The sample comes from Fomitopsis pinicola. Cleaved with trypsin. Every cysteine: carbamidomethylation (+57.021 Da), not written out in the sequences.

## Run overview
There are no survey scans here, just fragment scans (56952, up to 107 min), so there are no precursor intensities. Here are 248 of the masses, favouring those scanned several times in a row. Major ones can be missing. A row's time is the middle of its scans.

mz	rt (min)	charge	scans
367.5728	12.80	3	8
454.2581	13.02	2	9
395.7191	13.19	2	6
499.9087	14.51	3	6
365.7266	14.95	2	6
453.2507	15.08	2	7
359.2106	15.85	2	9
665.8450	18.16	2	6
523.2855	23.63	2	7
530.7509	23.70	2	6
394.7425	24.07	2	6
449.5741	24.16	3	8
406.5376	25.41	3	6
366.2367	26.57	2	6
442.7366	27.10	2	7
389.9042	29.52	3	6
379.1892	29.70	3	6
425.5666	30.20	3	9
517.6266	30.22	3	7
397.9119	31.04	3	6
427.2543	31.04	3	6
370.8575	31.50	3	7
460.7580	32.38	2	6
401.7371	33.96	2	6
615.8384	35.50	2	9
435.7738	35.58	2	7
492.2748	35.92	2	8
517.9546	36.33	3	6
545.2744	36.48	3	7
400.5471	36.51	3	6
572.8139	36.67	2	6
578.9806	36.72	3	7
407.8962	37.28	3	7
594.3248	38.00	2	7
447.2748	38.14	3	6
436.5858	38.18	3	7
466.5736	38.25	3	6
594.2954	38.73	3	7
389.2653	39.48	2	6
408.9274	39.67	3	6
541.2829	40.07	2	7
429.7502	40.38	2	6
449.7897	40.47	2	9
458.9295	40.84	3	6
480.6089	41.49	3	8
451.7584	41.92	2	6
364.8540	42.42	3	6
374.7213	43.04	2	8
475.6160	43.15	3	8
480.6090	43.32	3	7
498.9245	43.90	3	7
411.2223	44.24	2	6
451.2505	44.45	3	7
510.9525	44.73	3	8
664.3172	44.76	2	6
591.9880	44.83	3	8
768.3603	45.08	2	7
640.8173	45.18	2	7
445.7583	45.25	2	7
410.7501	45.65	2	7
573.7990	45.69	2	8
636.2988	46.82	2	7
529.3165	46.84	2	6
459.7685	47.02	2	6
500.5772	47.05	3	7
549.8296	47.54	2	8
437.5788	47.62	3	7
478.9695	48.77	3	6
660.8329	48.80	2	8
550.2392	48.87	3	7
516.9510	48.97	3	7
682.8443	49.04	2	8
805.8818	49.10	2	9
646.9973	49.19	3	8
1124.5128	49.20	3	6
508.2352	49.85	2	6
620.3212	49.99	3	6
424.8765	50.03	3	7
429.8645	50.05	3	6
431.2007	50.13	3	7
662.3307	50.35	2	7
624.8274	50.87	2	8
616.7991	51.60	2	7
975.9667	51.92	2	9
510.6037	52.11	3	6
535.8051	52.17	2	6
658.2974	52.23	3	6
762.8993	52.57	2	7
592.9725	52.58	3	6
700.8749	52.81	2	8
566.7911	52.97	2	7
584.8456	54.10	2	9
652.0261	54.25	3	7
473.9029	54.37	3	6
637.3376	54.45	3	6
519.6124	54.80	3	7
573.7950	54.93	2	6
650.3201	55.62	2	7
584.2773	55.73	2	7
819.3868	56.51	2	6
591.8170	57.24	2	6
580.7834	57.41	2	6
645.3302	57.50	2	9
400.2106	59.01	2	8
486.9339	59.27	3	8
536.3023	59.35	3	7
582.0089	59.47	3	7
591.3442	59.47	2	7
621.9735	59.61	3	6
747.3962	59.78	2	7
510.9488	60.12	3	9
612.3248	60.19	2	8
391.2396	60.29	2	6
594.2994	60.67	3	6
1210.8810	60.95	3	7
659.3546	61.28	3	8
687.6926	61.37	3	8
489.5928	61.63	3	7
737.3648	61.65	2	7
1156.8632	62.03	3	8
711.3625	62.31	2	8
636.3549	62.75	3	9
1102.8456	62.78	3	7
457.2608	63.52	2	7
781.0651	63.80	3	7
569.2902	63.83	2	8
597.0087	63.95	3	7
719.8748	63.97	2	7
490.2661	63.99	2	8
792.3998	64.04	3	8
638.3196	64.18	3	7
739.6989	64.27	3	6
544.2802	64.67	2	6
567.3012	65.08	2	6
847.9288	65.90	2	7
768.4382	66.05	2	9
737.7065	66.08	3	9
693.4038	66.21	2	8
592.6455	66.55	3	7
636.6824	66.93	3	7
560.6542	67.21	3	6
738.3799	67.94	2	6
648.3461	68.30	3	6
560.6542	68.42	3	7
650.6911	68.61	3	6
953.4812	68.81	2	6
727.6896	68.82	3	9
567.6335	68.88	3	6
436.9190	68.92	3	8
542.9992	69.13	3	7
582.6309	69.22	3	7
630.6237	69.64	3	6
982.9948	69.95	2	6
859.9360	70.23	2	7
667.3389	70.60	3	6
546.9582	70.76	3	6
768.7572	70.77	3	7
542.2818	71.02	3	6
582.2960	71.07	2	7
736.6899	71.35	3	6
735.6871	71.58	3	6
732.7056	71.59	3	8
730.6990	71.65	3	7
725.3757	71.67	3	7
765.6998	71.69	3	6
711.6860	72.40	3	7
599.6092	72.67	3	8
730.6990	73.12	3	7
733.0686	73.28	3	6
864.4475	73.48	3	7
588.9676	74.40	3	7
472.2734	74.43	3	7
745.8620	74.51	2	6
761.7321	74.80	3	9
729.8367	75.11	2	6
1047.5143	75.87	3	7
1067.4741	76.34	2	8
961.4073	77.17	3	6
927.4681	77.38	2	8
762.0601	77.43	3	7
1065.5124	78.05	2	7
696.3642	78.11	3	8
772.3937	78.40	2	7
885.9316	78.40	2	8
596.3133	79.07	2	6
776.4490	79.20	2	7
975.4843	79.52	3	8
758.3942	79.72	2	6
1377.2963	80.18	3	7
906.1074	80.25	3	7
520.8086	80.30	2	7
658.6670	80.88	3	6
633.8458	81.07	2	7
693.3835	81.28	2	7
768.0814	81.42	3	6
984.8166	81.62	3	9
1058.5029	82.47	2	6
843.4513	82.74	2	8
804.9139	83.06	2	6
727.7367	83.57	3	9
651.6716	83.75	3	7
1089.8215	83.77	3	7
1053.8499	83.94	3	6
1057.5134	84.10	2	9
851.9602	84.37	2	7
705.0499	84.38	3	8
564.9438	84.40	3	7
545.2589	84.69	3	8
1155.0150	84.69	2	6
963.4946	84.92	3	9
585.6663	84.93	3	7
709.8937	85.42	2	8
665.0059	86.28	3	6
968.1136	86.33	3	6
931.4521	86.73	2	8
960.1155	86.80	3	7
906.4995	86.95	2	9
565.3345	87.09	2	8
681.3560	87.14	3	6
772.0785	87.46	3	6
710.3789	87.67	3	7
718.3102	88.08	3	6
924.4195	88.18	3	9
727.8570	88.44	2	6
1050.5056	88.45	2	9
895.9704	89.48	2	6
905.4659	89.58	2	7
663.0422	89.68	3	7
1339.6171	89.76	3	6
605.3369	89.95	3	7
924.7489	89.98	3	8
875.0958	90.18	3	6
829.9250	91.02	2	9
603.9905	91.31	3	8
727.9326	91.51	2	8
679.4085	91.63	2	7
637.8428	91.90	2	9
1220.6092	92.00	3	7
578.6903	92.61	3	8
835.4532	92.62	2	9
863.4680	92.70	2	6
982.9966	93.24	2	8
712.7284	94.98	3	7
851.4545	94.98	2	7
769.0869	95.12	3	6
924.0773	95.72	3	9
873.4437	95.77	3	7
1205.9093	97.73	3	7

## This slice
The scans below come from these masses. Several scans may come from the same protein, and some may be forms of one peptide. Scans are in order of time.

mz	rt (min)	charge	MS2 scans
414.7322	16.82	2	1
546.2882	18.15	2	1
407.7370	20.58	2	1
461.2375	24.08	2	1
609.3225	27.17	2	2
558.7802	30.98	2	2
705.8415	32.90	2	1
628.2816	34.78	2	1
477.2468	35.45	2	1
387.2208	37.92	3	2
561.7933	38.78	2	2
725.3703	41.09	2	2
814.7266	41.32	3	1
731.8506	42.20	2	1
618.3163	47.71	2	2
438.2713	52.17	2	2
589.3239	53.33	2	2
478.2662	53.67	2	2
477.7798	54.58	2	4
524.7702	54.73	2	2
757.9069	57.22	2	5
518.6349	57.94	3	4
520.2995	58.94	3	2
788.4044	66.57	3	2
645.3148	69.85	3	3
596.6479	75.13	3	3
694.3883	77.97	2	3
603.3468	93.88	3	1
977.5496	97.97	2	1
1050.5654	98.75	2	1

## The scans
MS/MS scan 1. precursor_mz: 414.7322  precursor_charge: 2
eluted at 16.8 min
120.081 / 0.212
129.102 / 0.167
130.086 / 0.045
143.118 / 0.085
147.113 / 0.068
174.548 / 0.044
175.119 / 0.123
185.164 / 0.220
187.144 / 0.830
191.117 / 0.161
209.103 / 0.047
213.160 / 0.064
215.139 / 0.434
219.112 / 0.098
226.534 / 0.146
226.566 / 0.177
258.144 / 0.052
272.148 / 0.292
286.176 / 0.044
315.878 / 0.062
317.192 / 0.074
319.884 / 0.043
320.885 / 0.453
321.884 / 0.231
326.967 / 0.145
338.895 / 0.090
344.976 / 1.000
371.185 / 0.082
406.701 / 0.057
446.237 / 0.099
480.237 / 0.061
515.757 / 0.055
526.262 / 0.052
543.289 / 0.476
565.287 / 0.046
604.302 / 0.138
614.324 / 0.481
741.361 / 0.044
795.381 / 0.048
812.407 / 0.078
Annotation:
175.12: y1
187.14: a2
215.14: b2
272.15: y5++
286.18: b3
317.19: y3
446.24: y4
526.26: y5-NH3
543.29: y5
614.32: y6
Possible peptides: {"TLAPEAAR": "99%"}
Source protein: Peptidase M1 leukotriene A4 hydrolase/aminopeptidase C-terminal domain-containing protein (FOMPIDRAFT_1163900, S8FMY8, Fomitopsis schrenkii)

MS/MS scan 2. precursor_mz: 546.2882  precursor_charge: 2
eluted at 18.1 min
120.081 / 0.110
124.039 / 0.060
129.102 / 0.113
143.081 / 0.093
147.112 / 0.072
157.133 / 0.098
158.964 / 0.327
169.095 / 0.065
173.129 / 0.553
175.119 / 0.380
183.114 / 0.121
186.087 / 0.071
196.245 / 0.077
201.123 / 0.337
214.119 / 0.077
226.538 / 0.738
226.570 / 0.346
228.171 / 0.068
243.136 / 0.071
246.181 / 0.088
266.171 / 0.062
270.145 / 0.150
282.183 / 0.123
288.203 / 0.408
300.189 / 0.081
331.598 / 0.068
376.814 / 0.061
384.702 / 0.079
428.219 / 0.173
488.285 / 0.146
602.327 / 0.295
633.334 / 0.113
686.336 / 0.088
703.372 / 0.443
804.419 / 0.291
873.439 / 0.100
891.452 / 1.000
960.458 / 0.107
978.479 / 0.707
Annotation:
173.13: a2
175.12: y1
183.11: b2-H2O
186.09: int(NA)
201.12: b2
243.14: int(EI)
270.15: b3-H2O
288.20: y2
488.29: y4
602.33: y5
703.37: y6
804.42: y7
873.44: y8-H2O
891.45: y8
978.48: y9
Possible peptides: {"LSSTTNAEIR": "99%"}
Source protein: Peptidase M1 leukotriene A4 hydrolase/aminopeptidase C-terminal domain-containing protein (FOMPIDRAFT_1163900, S8FMY8, Fomitopsis schrenkii)

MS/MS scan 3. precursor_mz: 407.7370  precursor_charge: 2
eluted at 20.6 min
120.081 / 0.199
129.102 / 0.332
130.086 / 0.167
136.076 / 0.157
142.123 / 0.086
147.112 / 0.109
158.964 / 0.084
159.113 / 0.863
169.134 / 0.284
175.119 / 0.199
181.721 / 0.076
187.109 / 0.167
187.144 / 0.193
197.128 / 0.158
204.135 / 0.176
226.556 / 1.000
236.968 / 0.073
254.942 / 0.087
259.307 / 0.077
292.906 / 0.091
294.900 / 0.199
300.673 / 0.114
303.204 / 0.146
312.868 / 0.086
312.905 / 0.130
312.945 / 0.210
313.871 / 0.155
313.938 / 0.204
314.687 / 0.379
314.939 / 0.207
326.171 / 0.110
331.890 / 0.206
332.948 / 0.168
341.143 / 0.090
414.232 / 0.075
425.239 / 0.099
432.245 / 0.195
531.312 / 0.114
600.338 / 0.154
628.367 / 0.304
Annotation:
129.10: y1-H2O
130.09: y1-NH3
147.11: y1
159.11: a2
187.11: b2
204.14: y2
303.20: y3
314.69: y6++
326.17: int(PVE)
414.23: y4-H2O
425.24: int(VPVE)
432.25: y4
531.31: y5
628.37: y6
Possible peptides: {"SVPVEVGK": "99%"}
Source protein: Isoleucine--tRNA ligase, cytoplasmic (FOMPIDRAFT_38640, S8DYD4, Fomitopsis schrenkii)

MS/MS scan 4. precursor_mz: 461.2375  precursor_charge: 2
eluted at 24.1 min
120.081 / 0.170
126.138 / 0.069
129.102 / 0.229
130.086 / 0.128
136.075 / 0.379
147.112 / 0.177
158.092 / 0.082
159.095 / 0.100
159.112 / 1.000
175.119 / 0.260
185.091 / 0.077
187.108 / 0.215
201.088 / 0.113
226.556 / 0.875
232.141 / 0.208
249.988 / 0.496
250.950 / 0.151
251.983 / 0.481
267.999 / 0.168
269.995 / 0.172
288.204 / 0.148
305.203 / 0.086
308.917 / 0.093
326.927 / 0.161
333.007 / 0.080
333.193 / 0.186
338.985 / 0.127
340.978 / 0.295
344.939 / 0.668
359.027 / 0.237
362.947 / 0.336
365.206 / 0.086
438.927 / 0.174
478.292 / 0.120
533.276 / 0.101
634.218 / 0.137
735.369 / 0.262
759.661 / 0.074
Annotation:
129.10: y1-H2O
130.09: y1-NH3
147.11: y1
159.11: a2
187.11: b2
333.19: y2
533.28: y4
735.37: y6
Possible peptides: {"SVTTAEWK": "95%"}
Source protein: Peptidase M1 leukotriene A4 hydrolase/aminopeptidase C-terminal domain-containing protein (FOMPIDRAFT_1163900, S8FMY8, Fomitopsis schrenkii)

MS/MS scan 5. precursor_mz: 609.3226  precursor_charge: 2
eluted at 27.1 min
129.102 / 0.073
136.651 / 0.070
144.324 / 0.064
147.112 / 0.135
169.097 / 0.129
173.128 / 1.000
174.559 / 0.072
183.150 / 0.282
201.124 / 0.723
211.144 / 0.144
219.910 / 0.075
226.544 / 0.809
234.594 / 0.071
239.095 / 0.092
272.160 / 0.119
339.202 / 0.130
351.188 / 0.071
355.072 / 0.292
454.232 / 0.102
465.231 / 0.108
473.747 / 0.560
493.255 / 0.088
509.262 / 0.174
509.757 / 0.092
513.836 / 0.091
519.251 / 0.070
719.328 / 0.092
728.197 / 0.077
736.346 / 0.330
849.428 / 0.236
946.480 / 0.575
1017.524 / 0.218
Annotation:
129.10: y1-H2O
147.11: y1
169.10: int(AP)
173.13: a2
183.15: int(PL-CO)
201.12: b2
211.14: int(PL)
272.16: b3
339.20: int(PLQ)
454.23: int(PLQD)
465.23: y9-NH3++
473.75: y9++
493.26: y5
509.26: y10++
719.33: y7-NH3
736.35: y7
849.43: y8
946.48: y9
1017.52: y10
Possible peptides: {"SIAPLQDTSSAK": "99%"}
Source protein: Peptidase M1 leukotriene A4 hydrolase/aminopeptidase C-terminal domain-containing protein (FOMPIDRAFT_1163900, S8FMY8, Fomitopsis schrenkii)

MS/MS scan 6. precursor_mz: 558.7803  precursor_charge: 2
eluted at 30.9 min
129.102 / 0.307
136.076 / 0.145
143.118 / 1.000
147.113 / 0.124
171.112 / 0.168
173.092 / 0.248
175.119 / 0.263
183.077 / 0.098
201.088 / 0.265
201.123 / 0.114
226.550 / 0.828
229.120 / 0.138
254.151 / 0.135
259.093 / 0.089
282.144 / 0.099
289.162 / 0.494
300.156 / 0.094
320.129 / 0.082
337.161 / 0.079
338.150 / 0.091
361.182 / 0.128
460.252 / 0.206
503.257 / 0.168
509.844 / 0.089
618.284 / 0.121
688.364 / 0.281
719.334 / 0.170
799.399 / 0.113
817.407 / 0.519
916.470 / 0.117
Annotation:
173.09: a2
183.08: b2-H2O
201.09: b2
282.14: b3-H2O
300.16: b3
361.18: y3
460.25: y4
688.36: y6
799.40: y7-H2O
817.41: y7
916.47: y8
Possible peptides: {"EAVEEVVREG": "99%"}
Source protein: 4-aminobutyrate aminotransferase (FOMPIDRAFT_38932, S8G2K4, Fomitopsis schrenkii)

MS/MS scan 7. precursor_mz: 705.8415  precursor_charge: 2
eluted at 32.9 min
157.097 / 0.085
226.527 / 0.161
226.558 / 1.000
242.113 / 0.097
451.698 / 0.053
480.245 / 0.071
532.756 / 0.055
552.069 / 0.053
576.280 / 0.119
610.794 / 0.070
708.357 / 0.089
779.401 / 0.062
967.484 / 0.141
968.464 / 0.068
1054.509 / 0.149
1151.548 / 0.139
Annotation:
242.11: b3-H2O
480.25: y4
576.28: y11++
610.79: y12-H2O++
708.36: y6
779.40: y7
967.48: y9
1054.51: y10
1151.55: y11
Possible peptides: {"ATSPSTSAVEFGEK": "90%"}
Source protein: 4-aminobutyrate aminotransferase (FOMPIDRAFT_38932, S8G2K4, Fomitopsis schrenkii)

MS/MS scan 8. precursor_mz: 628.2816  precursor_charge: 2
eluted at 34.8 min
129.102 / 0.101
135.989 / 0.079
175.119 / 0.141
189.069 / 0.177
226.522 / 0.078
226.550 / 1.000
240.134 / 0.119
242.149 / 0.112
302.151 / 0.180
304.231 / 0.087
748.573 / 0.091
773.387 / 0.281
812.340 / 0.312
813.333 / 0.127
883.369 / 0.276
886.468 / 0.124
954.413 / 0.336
Annotation:
175.12: y1
189.07: b2
242.15: int(GIA)
302.15: b3
812.34: y6
883.37: y7
954.41: y8
Possible peptides: {"MGIAAYNAECR": "99%"}
Source protein: Isoleucine--tRNA ligase, cytoplasmic (FOMPIDRAFT_38640, S8DYD4, Fomitopsis schrenkii)

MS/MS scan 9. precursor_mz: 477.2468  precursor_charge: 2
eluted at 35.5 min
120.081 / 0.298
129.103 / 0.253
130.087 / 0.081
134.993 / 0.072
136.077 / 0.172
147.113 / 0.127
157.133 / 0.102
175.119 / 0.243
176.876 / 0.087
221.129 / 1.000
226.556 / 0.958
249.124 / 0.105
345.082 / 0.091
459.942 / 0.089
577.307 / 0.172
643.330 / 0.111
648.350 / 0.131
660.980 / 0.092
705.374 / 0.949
Annotation:
120.08: F immonium
175.12: y1
221.13: a2
249.12: b2
648.35: y6
705.37: y7
Possible peptides: {"TFGAMAVTR": "90%"}
Source protein: 4-aminobutyrate aminotransferase (FOMPIDRAFT_38932, S8G2K4, Fomitopsis schrenkii)

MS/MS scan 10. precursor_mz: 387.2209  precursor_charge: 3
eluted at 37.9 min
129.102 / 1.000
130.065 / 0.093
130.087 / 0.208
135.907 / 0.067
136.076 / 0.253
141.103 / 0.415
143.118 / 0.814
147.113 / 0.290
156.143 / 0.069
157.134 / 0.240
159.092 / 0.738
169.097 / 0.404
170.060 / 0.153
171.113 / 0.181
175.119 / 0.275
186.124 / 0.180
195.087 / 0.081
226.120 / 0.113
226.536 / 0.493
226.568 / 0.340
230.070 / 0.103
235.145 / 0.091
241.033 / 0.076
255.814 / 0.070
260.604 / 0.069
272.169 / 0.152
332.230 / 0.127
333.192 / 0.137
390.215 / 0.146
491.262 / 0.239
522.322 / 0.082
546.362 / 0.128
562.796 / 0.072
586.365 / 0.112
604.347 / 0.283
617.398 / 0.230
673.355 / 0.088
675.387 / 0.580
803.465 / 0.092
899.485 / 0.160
Annotation:
129.10: y1-H2O
130.09: y1-NH3
143.12: a2
147.11: y1
159.09: W immonium
171.11: b2
332.23: y3
546.36: y5
617.40: y6
Possible peptides: {"AVADWATLGKK": "99%"}
Source protein: Isoleucine--tRNA ligase, cytoplasmic (FOMPIDRAFT_38640, S8DYD4, Fomitopsis schrenkii)

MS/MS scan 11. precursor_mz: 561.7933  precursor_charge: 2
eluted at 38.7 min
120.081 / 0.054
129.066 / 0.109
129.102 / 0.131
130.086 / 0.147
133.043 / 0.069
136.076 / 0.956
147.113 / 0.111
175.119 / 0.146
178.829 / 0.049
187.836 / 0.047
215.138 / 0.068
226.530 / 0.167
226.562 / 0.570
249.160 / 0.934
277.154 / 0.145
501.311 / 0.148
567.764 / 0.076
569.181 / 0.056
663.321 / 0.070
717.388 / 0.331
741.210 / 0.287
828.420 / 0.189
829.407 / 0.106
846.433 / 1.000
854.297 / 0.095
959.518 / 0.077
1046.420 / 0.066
Annotation:
136.08: Y immonium
175.12: y1
249.16: a2
277.15: b2
501.31: y4
717.39: y6
828.42: y7-H2O
829.41: y7-NH3
846.43: y7
959.52: y8
Possible peptides: {"YIESELNVR": "99%"}
Source protein: Isoleucine--tRNA ligase, cytoplasmic (FOMPIDRAFT_38640, S8DYD4, Fomitopsis schrenkii)

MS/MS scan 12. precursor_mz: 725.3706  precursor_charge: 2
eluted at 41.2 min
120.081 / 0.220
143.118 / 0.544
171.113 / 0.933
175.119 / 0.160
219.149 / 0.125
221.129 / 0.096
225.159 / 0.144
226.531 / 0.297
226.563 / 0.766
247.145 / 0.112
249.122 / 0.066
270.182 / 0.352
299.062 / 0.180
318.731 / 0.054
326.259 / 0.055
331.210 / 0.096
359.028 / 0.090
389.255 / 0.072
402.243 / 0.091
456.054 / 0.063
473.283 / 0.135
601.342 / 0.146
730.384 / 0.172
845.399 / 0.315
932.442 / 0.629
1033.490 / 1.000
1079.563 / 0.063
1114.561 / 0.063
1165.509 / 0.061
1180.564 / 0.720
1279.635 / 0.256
Annotation:
120.08: F immonium
143.12: a2
171.11: b2
175.12: y1
219.15: int(VF-CO)
221.13: int(FT-CO)
247.15: int(VF)
249.12: int(FT)
270.18: b3
331.21: y3
402.24: y4
473.28: y5
601.34: y6
730.38: y7
932.44: y9
1033.49: y10
1180.56: y11
1279.64: y12
Possible peptides: {"AVVFTSDEQAAGVR": "99%"}
Source protein: Isoleucine--tRNA ligase, cytoplasmic (FOMPIDRAFT_38640, S8DYD4, Fomitopsis schrenkii)

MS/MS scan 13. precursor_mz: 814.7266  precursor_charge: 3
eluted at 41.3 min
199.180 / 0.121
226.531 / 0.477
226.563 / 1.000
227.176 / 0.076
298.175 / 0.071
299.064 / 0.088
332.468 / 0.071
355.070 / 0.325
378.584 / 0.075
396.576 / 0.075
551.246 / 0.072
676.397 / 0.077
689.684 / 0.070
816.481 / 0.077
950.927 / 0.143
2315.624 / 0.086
Annotation:
199.18: a2
227.18: b2
950.93: y19++
Possible peptides: {"ILTTLSAGSSSTSSTGKDSTEHQF": "60%"}
Source protein: Isocitrate lyase (FOMPIDRAFT_1022413, S8EJF0, Fomitopsis schrenkii), if the peptide is right

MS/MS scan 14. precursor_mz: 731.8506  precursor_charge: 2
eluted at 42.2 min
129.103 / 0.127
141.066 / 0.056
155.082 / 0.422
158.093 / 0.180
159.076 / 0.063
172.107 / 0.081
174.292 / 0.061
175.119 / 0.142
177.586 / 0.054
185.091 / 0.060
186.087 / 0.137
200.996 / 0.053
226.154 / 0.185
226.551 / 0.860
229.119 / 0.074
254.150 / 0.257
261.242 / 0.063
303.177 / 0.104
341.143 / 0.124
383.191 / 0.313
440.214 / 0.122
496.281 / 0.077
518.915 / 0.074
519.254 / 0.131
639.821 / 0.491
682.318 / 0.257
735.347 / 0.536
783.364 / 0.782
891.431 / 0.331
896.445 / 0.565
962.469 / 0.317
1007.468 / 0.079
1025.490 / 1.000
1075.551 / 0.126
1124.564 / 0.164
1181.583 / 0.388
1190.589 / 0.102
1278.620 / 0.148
Annotation:
158.09: a2
175.12: y1
186.09: b2
254.15: int(GVP)
735.35: y6
891.43: y8
962.47: y9
1075.55: y10
1190.59: y11
Possible peptides: {"NASDLAGVPQYGDR": "99%"}
Source protein: DUF1751-domain-containing protein (FOMPIDRAFT_1161373, S8FTK9, Fomitopsis schrenkii)

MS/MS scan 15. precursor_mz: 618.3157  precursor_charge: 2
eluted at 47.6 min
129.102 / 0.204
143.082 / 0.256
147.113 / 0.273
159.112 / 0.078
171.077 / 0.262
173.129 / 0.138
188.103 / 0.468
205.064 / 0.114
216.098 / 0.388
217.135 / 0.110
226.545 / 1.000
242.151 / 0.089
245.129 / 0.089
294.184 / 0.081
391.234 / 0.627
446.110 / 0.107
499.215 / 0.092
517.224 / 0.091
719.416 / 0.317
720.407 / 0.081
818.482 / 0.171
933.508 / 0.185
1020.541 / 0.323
Annotation:
129.10: y1-H2O
147.11: y1
188.10: a2
216.10: b2
217.14: int(PF-CO)
242.15: int(QL)
245.13: int(PF)
294.18: y2
391.23: y3
499.22: b5-H2O
517.22: b5
719.42: y6
818.48: y7
933.51: y8
1020.54: y9
Possible peptides: {"NTSDVSQLPFK": "99%"}
Source protein: Peptidase M1 leukotriene A4 hydrolase/aminopeptidase C-terminal domain-containing protein (FOMPIDRAFT_1163900, S8FMY8, Fomitopsis schrenkii)

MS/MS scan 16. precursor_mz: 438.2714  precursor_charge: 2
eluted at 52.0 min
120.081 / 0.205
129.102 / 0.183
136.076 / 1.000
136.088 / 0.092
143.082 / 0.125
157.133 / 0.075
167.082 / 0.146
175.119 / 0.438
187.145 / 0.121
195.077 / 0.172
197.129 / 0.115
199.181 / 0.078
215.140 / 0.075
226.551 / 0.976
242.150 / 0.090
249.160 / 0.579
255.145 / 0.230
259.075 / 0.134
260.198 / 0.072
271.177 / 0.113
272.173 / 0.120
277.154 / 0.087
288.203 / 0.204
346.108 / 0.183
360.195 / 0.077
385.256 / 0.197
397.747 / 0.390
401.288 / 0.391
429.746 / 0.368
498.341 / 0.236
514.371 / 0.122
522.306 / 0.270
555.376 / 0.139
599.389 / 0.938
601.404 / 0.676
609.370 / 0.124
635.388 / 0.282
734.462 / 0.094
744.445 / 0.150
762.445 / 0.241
Annotation:
136.08: Y immonium
175.12: y1
187.15: int(TI-CO)
197.13: int(TI-H2O)
215.14: int(TI)
249.16: a2
255.15: y2-NH3
272.17: y2
277.15: b2
360.20: b3-H2O
385.26: y3
498.34: y4
599.39: y5
744.45: y6-H2O
762.45: y6
Possible peptides: {"LYTILPR": "65%", "IYTPLLR": "35%"}
Different peptides fit this precursor.
Source protein: Isoleucine--tRNA ligase, cytoplasmic (FOMPIDRAFT_38640, S8DYD4, Fomitopsis schrenkii), if the peptide is right

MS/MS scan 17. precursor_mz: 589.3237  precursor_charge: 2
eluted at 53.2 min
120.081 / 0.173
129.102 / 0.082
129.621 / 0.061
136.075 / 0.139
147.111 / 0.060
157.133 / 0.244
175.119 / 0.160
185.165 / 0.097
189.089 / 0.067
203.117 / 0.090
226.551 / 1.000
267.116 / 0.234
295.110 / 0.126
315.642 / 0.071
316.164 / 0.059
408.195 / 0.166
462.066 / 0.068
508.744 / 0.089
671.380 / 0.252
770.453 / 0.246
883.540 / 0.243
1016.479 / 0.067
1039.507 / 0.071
Annotation:
120.08: F immonium
175.12: y1
267.12: a2
295.11: b2
408.20: b3
671.38: y6
770.45: y7
883.54: y8
Possible peptides: {"M[+15.9949]FLVNSPVVR": "90%"}
Source protein: Isoleucine--tRNA ligase, cytoplasmic (FOMPIDRAFT_38640, S8DYD4, Fomitopsis schrenkii)

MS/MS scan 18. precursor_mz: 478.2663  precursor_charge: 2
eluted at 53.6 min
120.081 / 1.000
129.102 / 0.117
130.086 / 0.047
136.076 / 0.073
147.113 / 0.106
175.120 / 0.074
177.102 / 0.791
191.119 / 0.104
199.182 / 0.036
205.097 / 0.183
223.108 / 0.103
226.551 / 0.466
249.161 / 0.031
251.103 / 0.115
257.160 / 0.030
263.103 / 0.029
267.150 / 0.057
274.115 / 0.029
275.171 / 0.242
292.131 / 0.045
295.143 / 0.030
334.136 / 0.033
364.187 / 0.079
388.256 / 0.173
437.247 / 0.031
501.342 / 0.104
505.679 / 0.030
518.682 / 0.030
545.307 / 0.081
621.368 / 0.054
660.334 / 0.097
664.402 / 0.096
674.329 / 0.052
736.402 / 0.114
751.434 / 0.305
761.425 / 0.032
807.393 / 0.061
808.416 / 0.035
Annotation:
120.08: F immonium
129.10: y1-H2O
130.09: y1-NH3
136.08: Y immonium
147.11: y1
177.10: a2
205.10: b2
223.11: int(SY-CO)
251.10: int(SY)
257.16: y3-H2O
274.12: b3-H2O
275.17: y3
292.13: b3
364.19: int(SYI)
388.26: y4
501.34: y5
664.40: y6
751.43: y7
Possible peptides: {"GFSYIIGAK": "99%"}
Source protein: Peptidase M1 leukotriene A4 hydrolase/aminopeptidase C-terminal domain-containing protein (FOMPIDRAFT_1163900, S8FMY8, Fomitopsis schrenkii)

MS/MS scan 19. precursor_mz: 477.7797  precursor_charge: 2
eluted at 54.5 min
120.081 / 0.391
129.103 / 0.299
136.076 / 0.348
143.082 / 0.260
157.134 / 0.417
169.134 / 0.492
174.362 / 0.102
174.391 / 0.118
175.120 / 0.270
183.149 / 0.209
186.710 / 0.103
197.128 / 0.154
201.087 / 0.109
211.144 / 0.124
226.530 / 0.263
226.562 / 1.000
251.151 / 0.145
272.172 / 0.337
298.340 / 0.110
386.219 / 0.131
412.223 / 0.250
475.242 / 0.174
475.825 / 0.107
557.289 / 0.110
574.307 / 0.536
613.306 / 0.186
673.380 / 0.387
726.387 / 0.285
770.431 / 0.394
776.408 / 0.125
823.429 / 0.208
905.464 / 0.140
Annotation:
157.13: a2
175.12: y1
557.29: y4-NH3
574.31: y4
673.38: y5
770.43: y6
Possible peptides: {"AIPVWNVR": "98%"}
Source protein: Isoleucine--tRNA ligase, cytoplasmic (FOMPIDRAFT_38640, S8DYD4, Fomitopsis schrenkii)

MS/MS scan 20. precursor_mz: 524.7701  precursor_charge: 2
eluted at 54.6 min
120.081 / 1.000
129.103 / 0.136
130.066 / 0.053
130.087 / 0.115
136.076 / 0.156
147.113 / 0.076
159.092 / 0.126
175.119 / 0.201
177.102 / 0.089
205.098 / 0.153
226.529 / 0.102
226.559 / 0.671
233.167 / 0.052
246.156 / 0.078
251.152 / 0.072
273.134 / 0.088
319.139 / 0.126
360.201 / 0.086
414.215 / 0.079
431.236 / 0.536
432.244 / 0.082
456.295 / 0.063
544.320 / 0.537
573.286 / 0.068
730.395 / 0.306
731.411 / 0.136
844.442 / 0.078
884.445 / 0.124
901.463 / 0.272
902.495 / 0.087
Annotation:
120.08: F immonium
159.09: W immonium
175.12: y1
177.10: a2
205.10: b2
246.16: y2
319.14: b3
360.20: y3
414.22: y4-NH3
431.24: y4
544.32: y5
730.40: y6
844.44: y7
884.45: y8-NH3
901.46: y8
Possible peptides: {"FGNWLANAR": "99%"}
Source protein: Isoleucine--tRNA ligase, cytoplasmic (FOMPIDRAFT_38640, S8DYD4, Fomitopsis schrenkii)

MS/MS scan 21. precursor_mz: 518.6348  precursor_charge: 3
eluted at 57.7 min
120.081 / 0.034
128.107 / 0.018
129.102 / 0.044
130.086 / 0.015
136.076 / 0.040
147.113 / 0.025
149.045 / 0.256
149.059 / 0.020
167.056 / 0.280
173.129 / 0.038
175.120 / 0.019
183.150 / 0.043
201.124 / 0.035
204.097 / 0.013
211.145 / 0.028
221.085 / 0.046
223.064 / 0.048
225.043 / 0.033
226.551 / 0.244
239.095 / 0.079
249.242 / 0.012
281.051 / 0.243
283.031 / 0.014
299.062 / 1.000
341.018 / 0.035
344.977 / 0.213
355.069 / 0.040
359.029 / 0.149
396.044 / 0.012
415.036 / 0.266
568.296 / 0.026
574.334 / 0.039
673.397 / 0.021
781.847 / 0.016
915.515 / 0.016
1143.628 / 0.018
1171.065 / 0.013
Annotation:
129.10: y1-H2O
130.09: y1-NH3
147.11: y1
173.13: a2
201.12: b2
574.33: y5
673.40: y6
915.52: y8
1143.63: y10
Possible peptides: {"VTPIIDELVANNKK": "90%"}
Source protein: Isoleucine--tRNA ligase, cytoplasmic (FOMPIDRAFT_38640, S8DYD4, Fomitopsis schrenkii)

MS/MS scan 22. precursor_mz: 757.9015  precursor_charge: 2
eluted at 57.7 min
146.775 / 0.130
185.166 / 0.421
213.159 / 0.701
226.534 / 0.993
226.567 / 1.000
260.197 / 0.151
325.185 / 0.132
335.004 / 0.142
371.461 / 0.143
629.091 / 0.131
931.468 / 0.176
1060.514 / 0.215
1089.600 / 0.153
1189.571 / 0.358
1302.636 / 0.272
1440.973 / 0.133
Annotation:
185.17: a2
213.16: b2
260.20: y2
931.47: y8
1060.51: y9
1189.57: y10
1302.64: y11
Possible peptides: {"VLIEEEQEVADIK": "90%"}
Source protein: Isoleucine--tRNA ligase, cytoplasmic (FOMPIDRAFT_38640, S8DYD4, Fomitopsis schrenkii)

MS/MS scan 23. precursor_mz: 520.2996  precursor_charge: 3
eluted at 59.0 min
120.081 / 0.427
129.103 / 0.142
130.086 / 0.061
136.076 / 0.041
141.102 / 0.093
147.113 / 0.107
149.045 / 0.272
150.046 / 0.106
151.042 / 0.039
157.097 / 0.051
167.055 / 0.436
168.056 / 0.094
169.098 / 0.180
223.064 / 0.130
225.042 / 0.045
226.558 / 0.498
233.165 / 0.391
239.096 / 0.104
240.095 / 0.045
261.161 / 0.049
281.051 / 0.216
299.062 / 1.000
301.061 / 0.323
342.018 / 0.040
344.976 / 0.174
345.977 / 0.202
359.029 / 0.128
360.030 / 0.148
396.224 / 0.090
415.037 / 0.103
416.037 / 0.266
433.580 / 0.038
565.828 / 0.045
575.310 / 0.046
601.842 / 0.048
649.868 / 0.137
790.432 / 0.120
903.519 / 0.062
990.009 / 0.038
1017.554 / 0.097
Annotation:
120.08: F immonium
129.10: y1-H2O
130.09: y1-NH3
147.11: y1
233.17: a2
261.16: b2
396.22: int(PALN)
433.58: y12+++
565.83: y10++
575.31: y5
649.87: y12++
790.43: y7
903.52: y8
1017.55: y9
Possible peptides: {"FIPALNISKEDLAK": "99%"}
Source protein: 4-aminobutyrate aminotransferase (FOMPIDRAFT_38932, S8G2K4, Fomitopsis schrenkii)

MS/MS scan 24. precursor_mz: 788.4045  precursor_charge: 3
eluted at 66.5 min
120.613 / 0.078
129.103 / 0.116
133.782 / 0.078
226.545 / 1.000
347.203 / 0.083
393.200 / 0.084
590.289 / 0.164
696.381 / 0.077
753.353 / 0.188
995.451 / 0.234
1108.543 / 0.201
Annotation:
347.20: y3
590.29: y6
753.35: y7
995.45: y9
1108.54: y10
Possible peptides: {"SLKNYPDPNLIINQYGADATR": "90%"}
Source protein: Isoleucine--tRNA ligase, cytoplasmic (FOMPIDRAFT_38640, S8DYD4, Fomitopsis schrenkii)

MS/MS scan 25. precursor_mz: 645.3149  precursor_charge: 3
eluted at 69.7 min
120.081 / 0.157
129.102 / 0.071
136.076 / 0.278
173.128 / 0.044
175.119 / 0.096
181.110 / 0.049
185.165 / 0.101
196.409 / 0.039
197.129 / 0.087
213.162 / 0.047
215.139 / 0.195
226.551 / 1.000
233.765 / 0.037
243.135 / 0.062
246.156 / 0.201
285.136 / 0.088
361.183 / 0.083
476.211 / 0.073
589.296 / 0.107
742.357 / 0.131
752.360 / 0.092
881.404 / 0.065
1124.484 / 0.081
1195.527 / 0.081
Annotation:
120.08: F immonium
136.08: Y immonium
175.12: y1
185.17: int(LV-CO)
213.16: int(LV)
215.14: a2
243.14: b2
246.16: y2
285.14: int(FH)
361.18: y3
476.21: y4
589.30: y5
752.36: y6
881.40: y7
1124.48: y9
1195.53: y10
Possible peptides: {"ELLVFHADQEYLDDAR": "99%"}
Source protein: Isoleucine--tRNA ligase, cytoplasmic (FOMPIDRAFT_38640, S8DYD4, Fomitopsis schrenkii)

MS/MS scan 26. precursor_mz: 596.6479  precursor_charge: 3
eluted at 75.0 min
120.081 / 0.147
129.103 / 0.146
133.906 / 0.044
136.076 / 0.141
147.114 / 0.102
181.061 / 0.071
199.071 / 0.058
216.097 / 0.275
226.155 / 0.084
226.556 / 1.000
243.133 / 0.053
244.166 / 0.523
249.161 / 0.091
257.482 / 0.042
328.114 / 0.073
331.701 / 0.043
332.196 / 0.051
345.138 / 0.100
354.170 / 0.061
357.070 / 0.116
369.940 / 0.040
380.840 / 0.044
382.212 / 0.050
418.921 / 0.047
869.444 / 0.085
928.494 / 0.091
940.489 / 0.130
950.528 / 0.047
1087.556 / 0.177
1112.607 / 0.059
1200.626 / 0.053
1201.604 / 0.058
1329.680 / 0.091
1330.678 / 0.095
Annotation:
120.08: F immonium
129.10: y1-H2O
147.11: y1
199.07: b2-NH3
216.10: b2
226.16: y2-H2O
244.17: y2
328.11: b3-NH3
332.20: int(LFA)
345.14: b3
928.49: y8
1112.61: y10
Possible peptides: {"SQELFAALNALRDDPK": "90%"}
Source protein: 4-aminobutyrate aminotransferase (FOMPIDRAFT_38932, S8G2K4, Fomitopsis schrenkii)

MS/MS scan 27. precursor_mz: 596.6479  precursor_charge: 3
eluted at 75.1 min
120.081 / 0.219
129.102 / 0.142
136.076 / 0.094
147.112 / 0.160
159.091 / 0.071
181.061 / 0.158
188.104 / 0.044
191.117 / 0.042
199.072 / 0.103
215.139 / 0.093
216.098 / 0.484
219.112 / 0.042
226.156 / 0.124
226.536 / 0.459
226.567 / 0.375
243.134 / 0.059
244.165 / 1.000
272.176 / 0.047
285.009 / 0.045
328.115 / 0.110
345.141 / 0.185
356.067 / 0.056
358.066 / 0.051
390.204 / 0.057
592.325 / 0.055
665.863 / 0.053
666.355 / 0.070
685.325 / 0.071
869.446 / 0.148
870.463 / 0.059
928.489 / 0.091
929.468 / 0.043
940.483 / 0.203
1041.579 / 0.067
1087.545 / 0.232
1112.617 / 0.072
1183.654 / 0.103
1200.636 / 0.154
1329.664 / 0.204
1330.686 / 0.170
The same precursor as scan 26 and at about the same time. The peaks in common include that scan's b2, b3, y1, y2, y8 and y10.
Annotation:
120.08: F immonium
129.10: y1-H2O
147.11: y1
188.10: a2
191.12: int(FA-CO)
199.07: b2-NH3
215.14: int(EL-CO)
216.10: b2
219.11: int(FA)
226.16: y2-H2O
243.13: int(EL)
244.17: y2
328.12: b3-NH3
345.14: b3
390.20: int(ELF)
592.33: y11++
665.86: y12++
928.49: y8
1041.58: y9
1112.62: y10
1183.65: y11
1330.69: y12
Possible peptides: {"SQELFAALNALRDDPK": "99%"}
Source protein: 4-aminobutyrate aminotransferase (FOMPIDRAFT_38932, S8G2K4, Fomitopsis schrenkii)

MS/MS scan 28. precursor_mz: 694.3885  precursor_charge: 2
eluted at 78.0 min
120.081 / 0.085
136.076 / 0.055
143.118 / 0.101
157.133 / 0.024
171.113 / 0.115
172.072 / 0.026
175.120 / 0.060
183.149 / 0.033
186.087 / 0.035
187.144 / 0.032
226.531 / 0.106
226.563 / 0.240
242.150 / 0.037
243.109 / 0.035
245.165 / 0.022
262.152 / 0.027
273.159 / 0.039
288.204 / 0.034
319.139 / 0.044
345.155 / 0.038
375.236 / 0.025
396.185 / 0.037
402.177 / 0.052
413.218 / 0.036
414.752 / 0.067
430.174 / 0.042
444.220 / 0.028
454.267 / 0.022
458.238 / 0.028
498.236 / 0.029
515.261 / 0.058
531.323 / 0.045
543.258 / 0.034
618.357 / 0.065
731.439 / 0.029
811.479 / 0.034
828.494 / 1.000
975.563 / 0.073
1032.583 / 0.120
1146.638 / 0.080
Annotation:
120.08: F immonium
143.12: a2
171.11: b2
172.07: int(NG)
175.12: y1
186.09: int(AN)
242.15: b3
243.11: int(ANG)
262.15: y2
319.14: int(NGF)
375.24: y3
396.19: b5-NH3
413.22: b5
414.75: y8++
454.27: int(PLSGV)
531.32: y5
543.26: b6-NH3
618.36: y6
731.44: y7
811.48: y8-NH3
828.49: y8
975.56: y9
1032.58: y10
1146.64: y11
Possible peptides: {"GLANGFPLSGVISR": "99%"}
Source protein: 4-aminobutyrate aminotransferase (FOMPIDRAFT_38932, S8G2K4, Fomitopsis schrenkii)

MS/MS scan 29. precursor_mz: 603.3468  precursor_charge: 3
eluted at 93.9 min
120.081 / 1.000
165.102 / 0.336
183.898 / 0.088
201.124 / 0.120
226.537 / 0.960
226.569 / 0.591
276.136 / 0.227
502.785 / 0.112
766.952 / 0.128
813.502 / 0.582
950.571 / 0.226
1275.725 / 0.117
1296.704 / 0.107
Annotation:
120.08: F immonium
276.14: b2
766.95: y13++
813.50: y7
950.57: y8
Possible peptides: {"FQLDLLQHPMLLIAR": "60%"}
Source protein: Isocitrate lyase (FOMPIDRAFT_1022413, S8EJF0, Fomitopsis schrenkii), if the peptide is right

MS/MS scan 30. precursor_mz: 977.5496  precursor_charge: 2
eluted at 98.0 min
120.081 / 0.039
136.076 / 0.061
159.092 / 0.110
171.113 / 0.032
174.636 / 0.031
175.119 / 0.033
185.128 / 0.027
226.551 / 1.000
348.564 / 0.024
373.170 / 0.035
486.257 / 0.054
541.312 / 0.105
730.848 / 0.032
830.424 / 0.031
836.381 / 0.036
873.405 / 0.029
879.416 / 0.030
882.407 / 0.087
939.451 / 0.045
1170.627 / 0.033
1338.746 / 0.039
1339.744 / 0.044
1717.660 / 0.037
Annotation:
120.08: F immonium
171.11: b2
175.12: y1
541.31: y5
1338.75: y13
1339.74: y13 iso1
Possible peptides: {"AVLAFNPAQFVAAIPPATR": "60%"}
Source protein: DUF1751-domain-containing protein (FOMPIDRAFT_1161373, S8FTK9, Fomitopsis schrenkii), if the peptide is right

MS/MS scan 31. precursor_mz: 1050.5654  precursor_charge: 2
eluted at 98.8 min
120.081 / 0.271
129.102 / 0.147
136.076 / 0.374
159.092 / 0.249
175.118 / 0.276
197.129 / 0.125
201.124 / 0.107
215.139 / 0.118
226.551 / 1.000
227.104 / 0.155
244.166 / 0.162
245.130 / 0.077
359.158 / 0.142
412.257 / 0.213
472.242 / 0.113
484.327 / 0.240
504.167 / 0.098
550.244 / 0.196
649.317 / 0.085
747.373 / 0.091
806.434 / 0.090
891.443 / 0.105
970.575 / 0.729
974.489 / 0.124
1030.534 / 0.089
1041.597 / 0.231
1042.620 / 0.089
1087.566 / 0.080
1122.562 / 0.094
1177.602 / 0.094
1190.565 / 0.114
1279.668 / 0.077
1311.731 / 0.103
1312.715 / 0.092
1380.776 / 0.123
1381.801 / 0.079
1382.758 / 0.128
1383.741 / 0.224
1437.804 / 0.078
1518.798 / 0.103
Annotation:
129.10: y1-H2O
136.08: Y immonium
244.17: y2
359.16: b4
412.26: y4
472.24: b5
806.43: y16-NH3++
974.49: y10
1312.72: b13
Possible peptides: {"DTAAIIVETVLGEGGYVPAPK": "90%"}
Source protein: 4-aminobutyrate aminotransferase (FOMPIDRAFT_38932, S8G2K4, Fomitopsis schrenkii)

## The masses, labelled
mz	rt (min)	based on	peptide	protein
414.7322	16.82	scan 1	TLAPEAAR	Peptidase M1 leukotriene A4 hydrolase/aminopeptidase C-terminal domain-containing protein (S8FMY8)
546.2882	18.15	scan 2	LSSTTNAEIR	Peptidase M1 leukotriene A4 hydrolase/aminopeptidase C-terminal domain-containing protein (S8FMY8)
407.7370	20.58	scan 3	SVPVEVGK	Isoleucine--tRNA ligase, cytoplasmic (S8DYD4)
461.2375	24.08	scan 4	SVTTAEWK	Peptidase M1 leukotriene A4 hydrolase/aminopeptidase C-terminal domain-containing protein (S8FMY8)
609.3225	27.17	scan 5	SIAPLQDTSSAK	Peptidase M1 leukotriene A4 hydrolase/aminopeptidase C-terminal domain-containing protein (S8FMY8)
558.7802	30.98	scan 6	EAVEEVVREG	4-aminobutyrate aminotransferase (S8G2K4)
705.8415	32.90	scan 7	ATSPSTSAVEFGEK	4-aminobutyrate aminotransferase (S8G2K4)
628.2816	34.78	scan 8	MGIAAYNAECR	Isoleucine--tRNA ligase, cytoplasmic (S8DYD4)
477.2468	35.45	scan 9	TFGAMAVTR	4-aminobutyrate aminotransferase (S8G2K4)
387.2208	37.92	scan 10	AVADWATLGKK	Isoleucine--tRNA ligase, cytoplasmic (S8DYD4)
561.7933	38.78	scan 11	YIESELNVR	Isoleucine--tRNA ligase, cytoplasmic (S8DYD4)
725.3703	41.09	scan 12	AVVFTSDEQAAGVR	Isoleucine--tRNA ligase, cytoplasmic (S8DYD4)
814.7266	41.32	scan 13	ILTTLSAGSSSTSSTGKDSTEHQF (uncertain)	Isocitrate lyase (S8EJF0), if the peptide is right
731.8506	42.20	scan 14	NASDLAGVPQYGDR	DUF1751-domain-containing protein (S8FTK9)
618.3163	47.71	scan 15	NTSDVSQLPFK	Peptidase M1 leukotriene A4 hydrolase/aminopeptidase C-terminal domain-containing protein (S8FMY8)
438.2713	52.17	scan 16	LYTILPR (uncertain)	Isoleucine--tRNA ligase, cytoplasmic (S8DYD4), if the peptide is right
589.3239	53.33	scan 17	M[+15.9949]FLVNSPVVR	Isoleucine--tRNA ligase, cytoplasmic (S8DYD4)
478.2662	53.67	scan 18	GFSYIIGAK	Peptidase M1 leukotriene A4 hydrolase/aminopeptidase C-terminal domain-containing protein (S8FMY8)
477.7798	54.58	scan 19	AIPVWNVR	Isoleucine--tRNA ligase, cytoplasmic (S8DYD4)
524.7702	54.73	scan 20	FGNWLANAR	Isoleucine--tRNA ligase, cytoplasmic (S8DYD4)
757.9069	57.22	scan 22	VLIEEEQEVADIK	Isoleucine--tRNA ligase, cytoplasmic (S8DYD4)
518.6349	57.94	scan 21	VTPIIDELVANNKK	Isoleucine--tRNA ligase, cytoplasmic (S8DYD4)
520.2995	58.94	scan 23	FIPALNISKEDLAK	4-aminobutyrate aminotransferase (S8G2K4)
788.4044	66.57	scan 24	SLKNYPDPNLIINQYGADATR	Isoleucine--tRNA ligase, cytoplasmic (S8DYD4)
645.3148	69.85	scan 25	ELLVFHADQEYLDDAR	Isoleucine--tRNA ligase, cytoplasmic (S8DYD4)
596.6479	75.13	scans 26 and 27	SQELFAALNALRDDPK	4-aminobutyrate aminotransferase (S8G2K4)
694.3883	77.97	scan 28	GLANGFPLSGVISR	4-aminobutyrate aminotransferase (S8G2K4)
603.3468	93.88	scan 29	FQLDLLQHPMLLIAR (uncertain)	Isocitrate lyase (S8EJF0), if the peptide is right
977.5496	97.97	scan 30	AVLAFNPAQFVAAIPPATR (uncertain)	DUF1751-domain-containing protein (S8FTK9), if the peptide is right
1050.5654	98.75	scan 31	DTAAIIVETVLGEGGYVPAPK	4-aminobutyrate aminotransferase (S8G2K4)

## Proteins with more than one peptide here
- Scans 1, 2, 4, 5, 15 and 18: 6 peptides of Peptidase M1 leukotriene A4 hydrolase/aminopeptidase C-terminal domain-containing protein (FOMPIDRAFT_1163900, S8FMY8, Fomitopsis schrenkii). These scans cover residues 142-153, 351-359, 431-438, 498-508, 547-556 and 574-581 of its 640 residues.
- Scans 3, 8, 10, 11, 12, 17, 19, 20, 21, 22, 24 and 25: 12 peptides of Isoleucine--tRNA ligase, cytoplasmic (FOMPIDRAFT_38640, S8DYD4, Fomitopsis schrenkii). These scans cover residues 114-124, 416-437, 450-458, 610-640, 852-867, 872-894, 897-907, 1045-1052 and 1059-1071 of its 1082 residues. Scan 16 may belong here too.
- Scans 6, 7, 9, 23, 26, 27, 28 and 31: 7 peptides of 4-aminobutyrate aminotransferase (FOMPIDRAFT_38932, S8G2K4, Fomitopsis schrenkii). These scans cover residues 2-15, 144-152, 210-230, 280-293, 339-354, 420-433 and 440-449 of its 449 residues.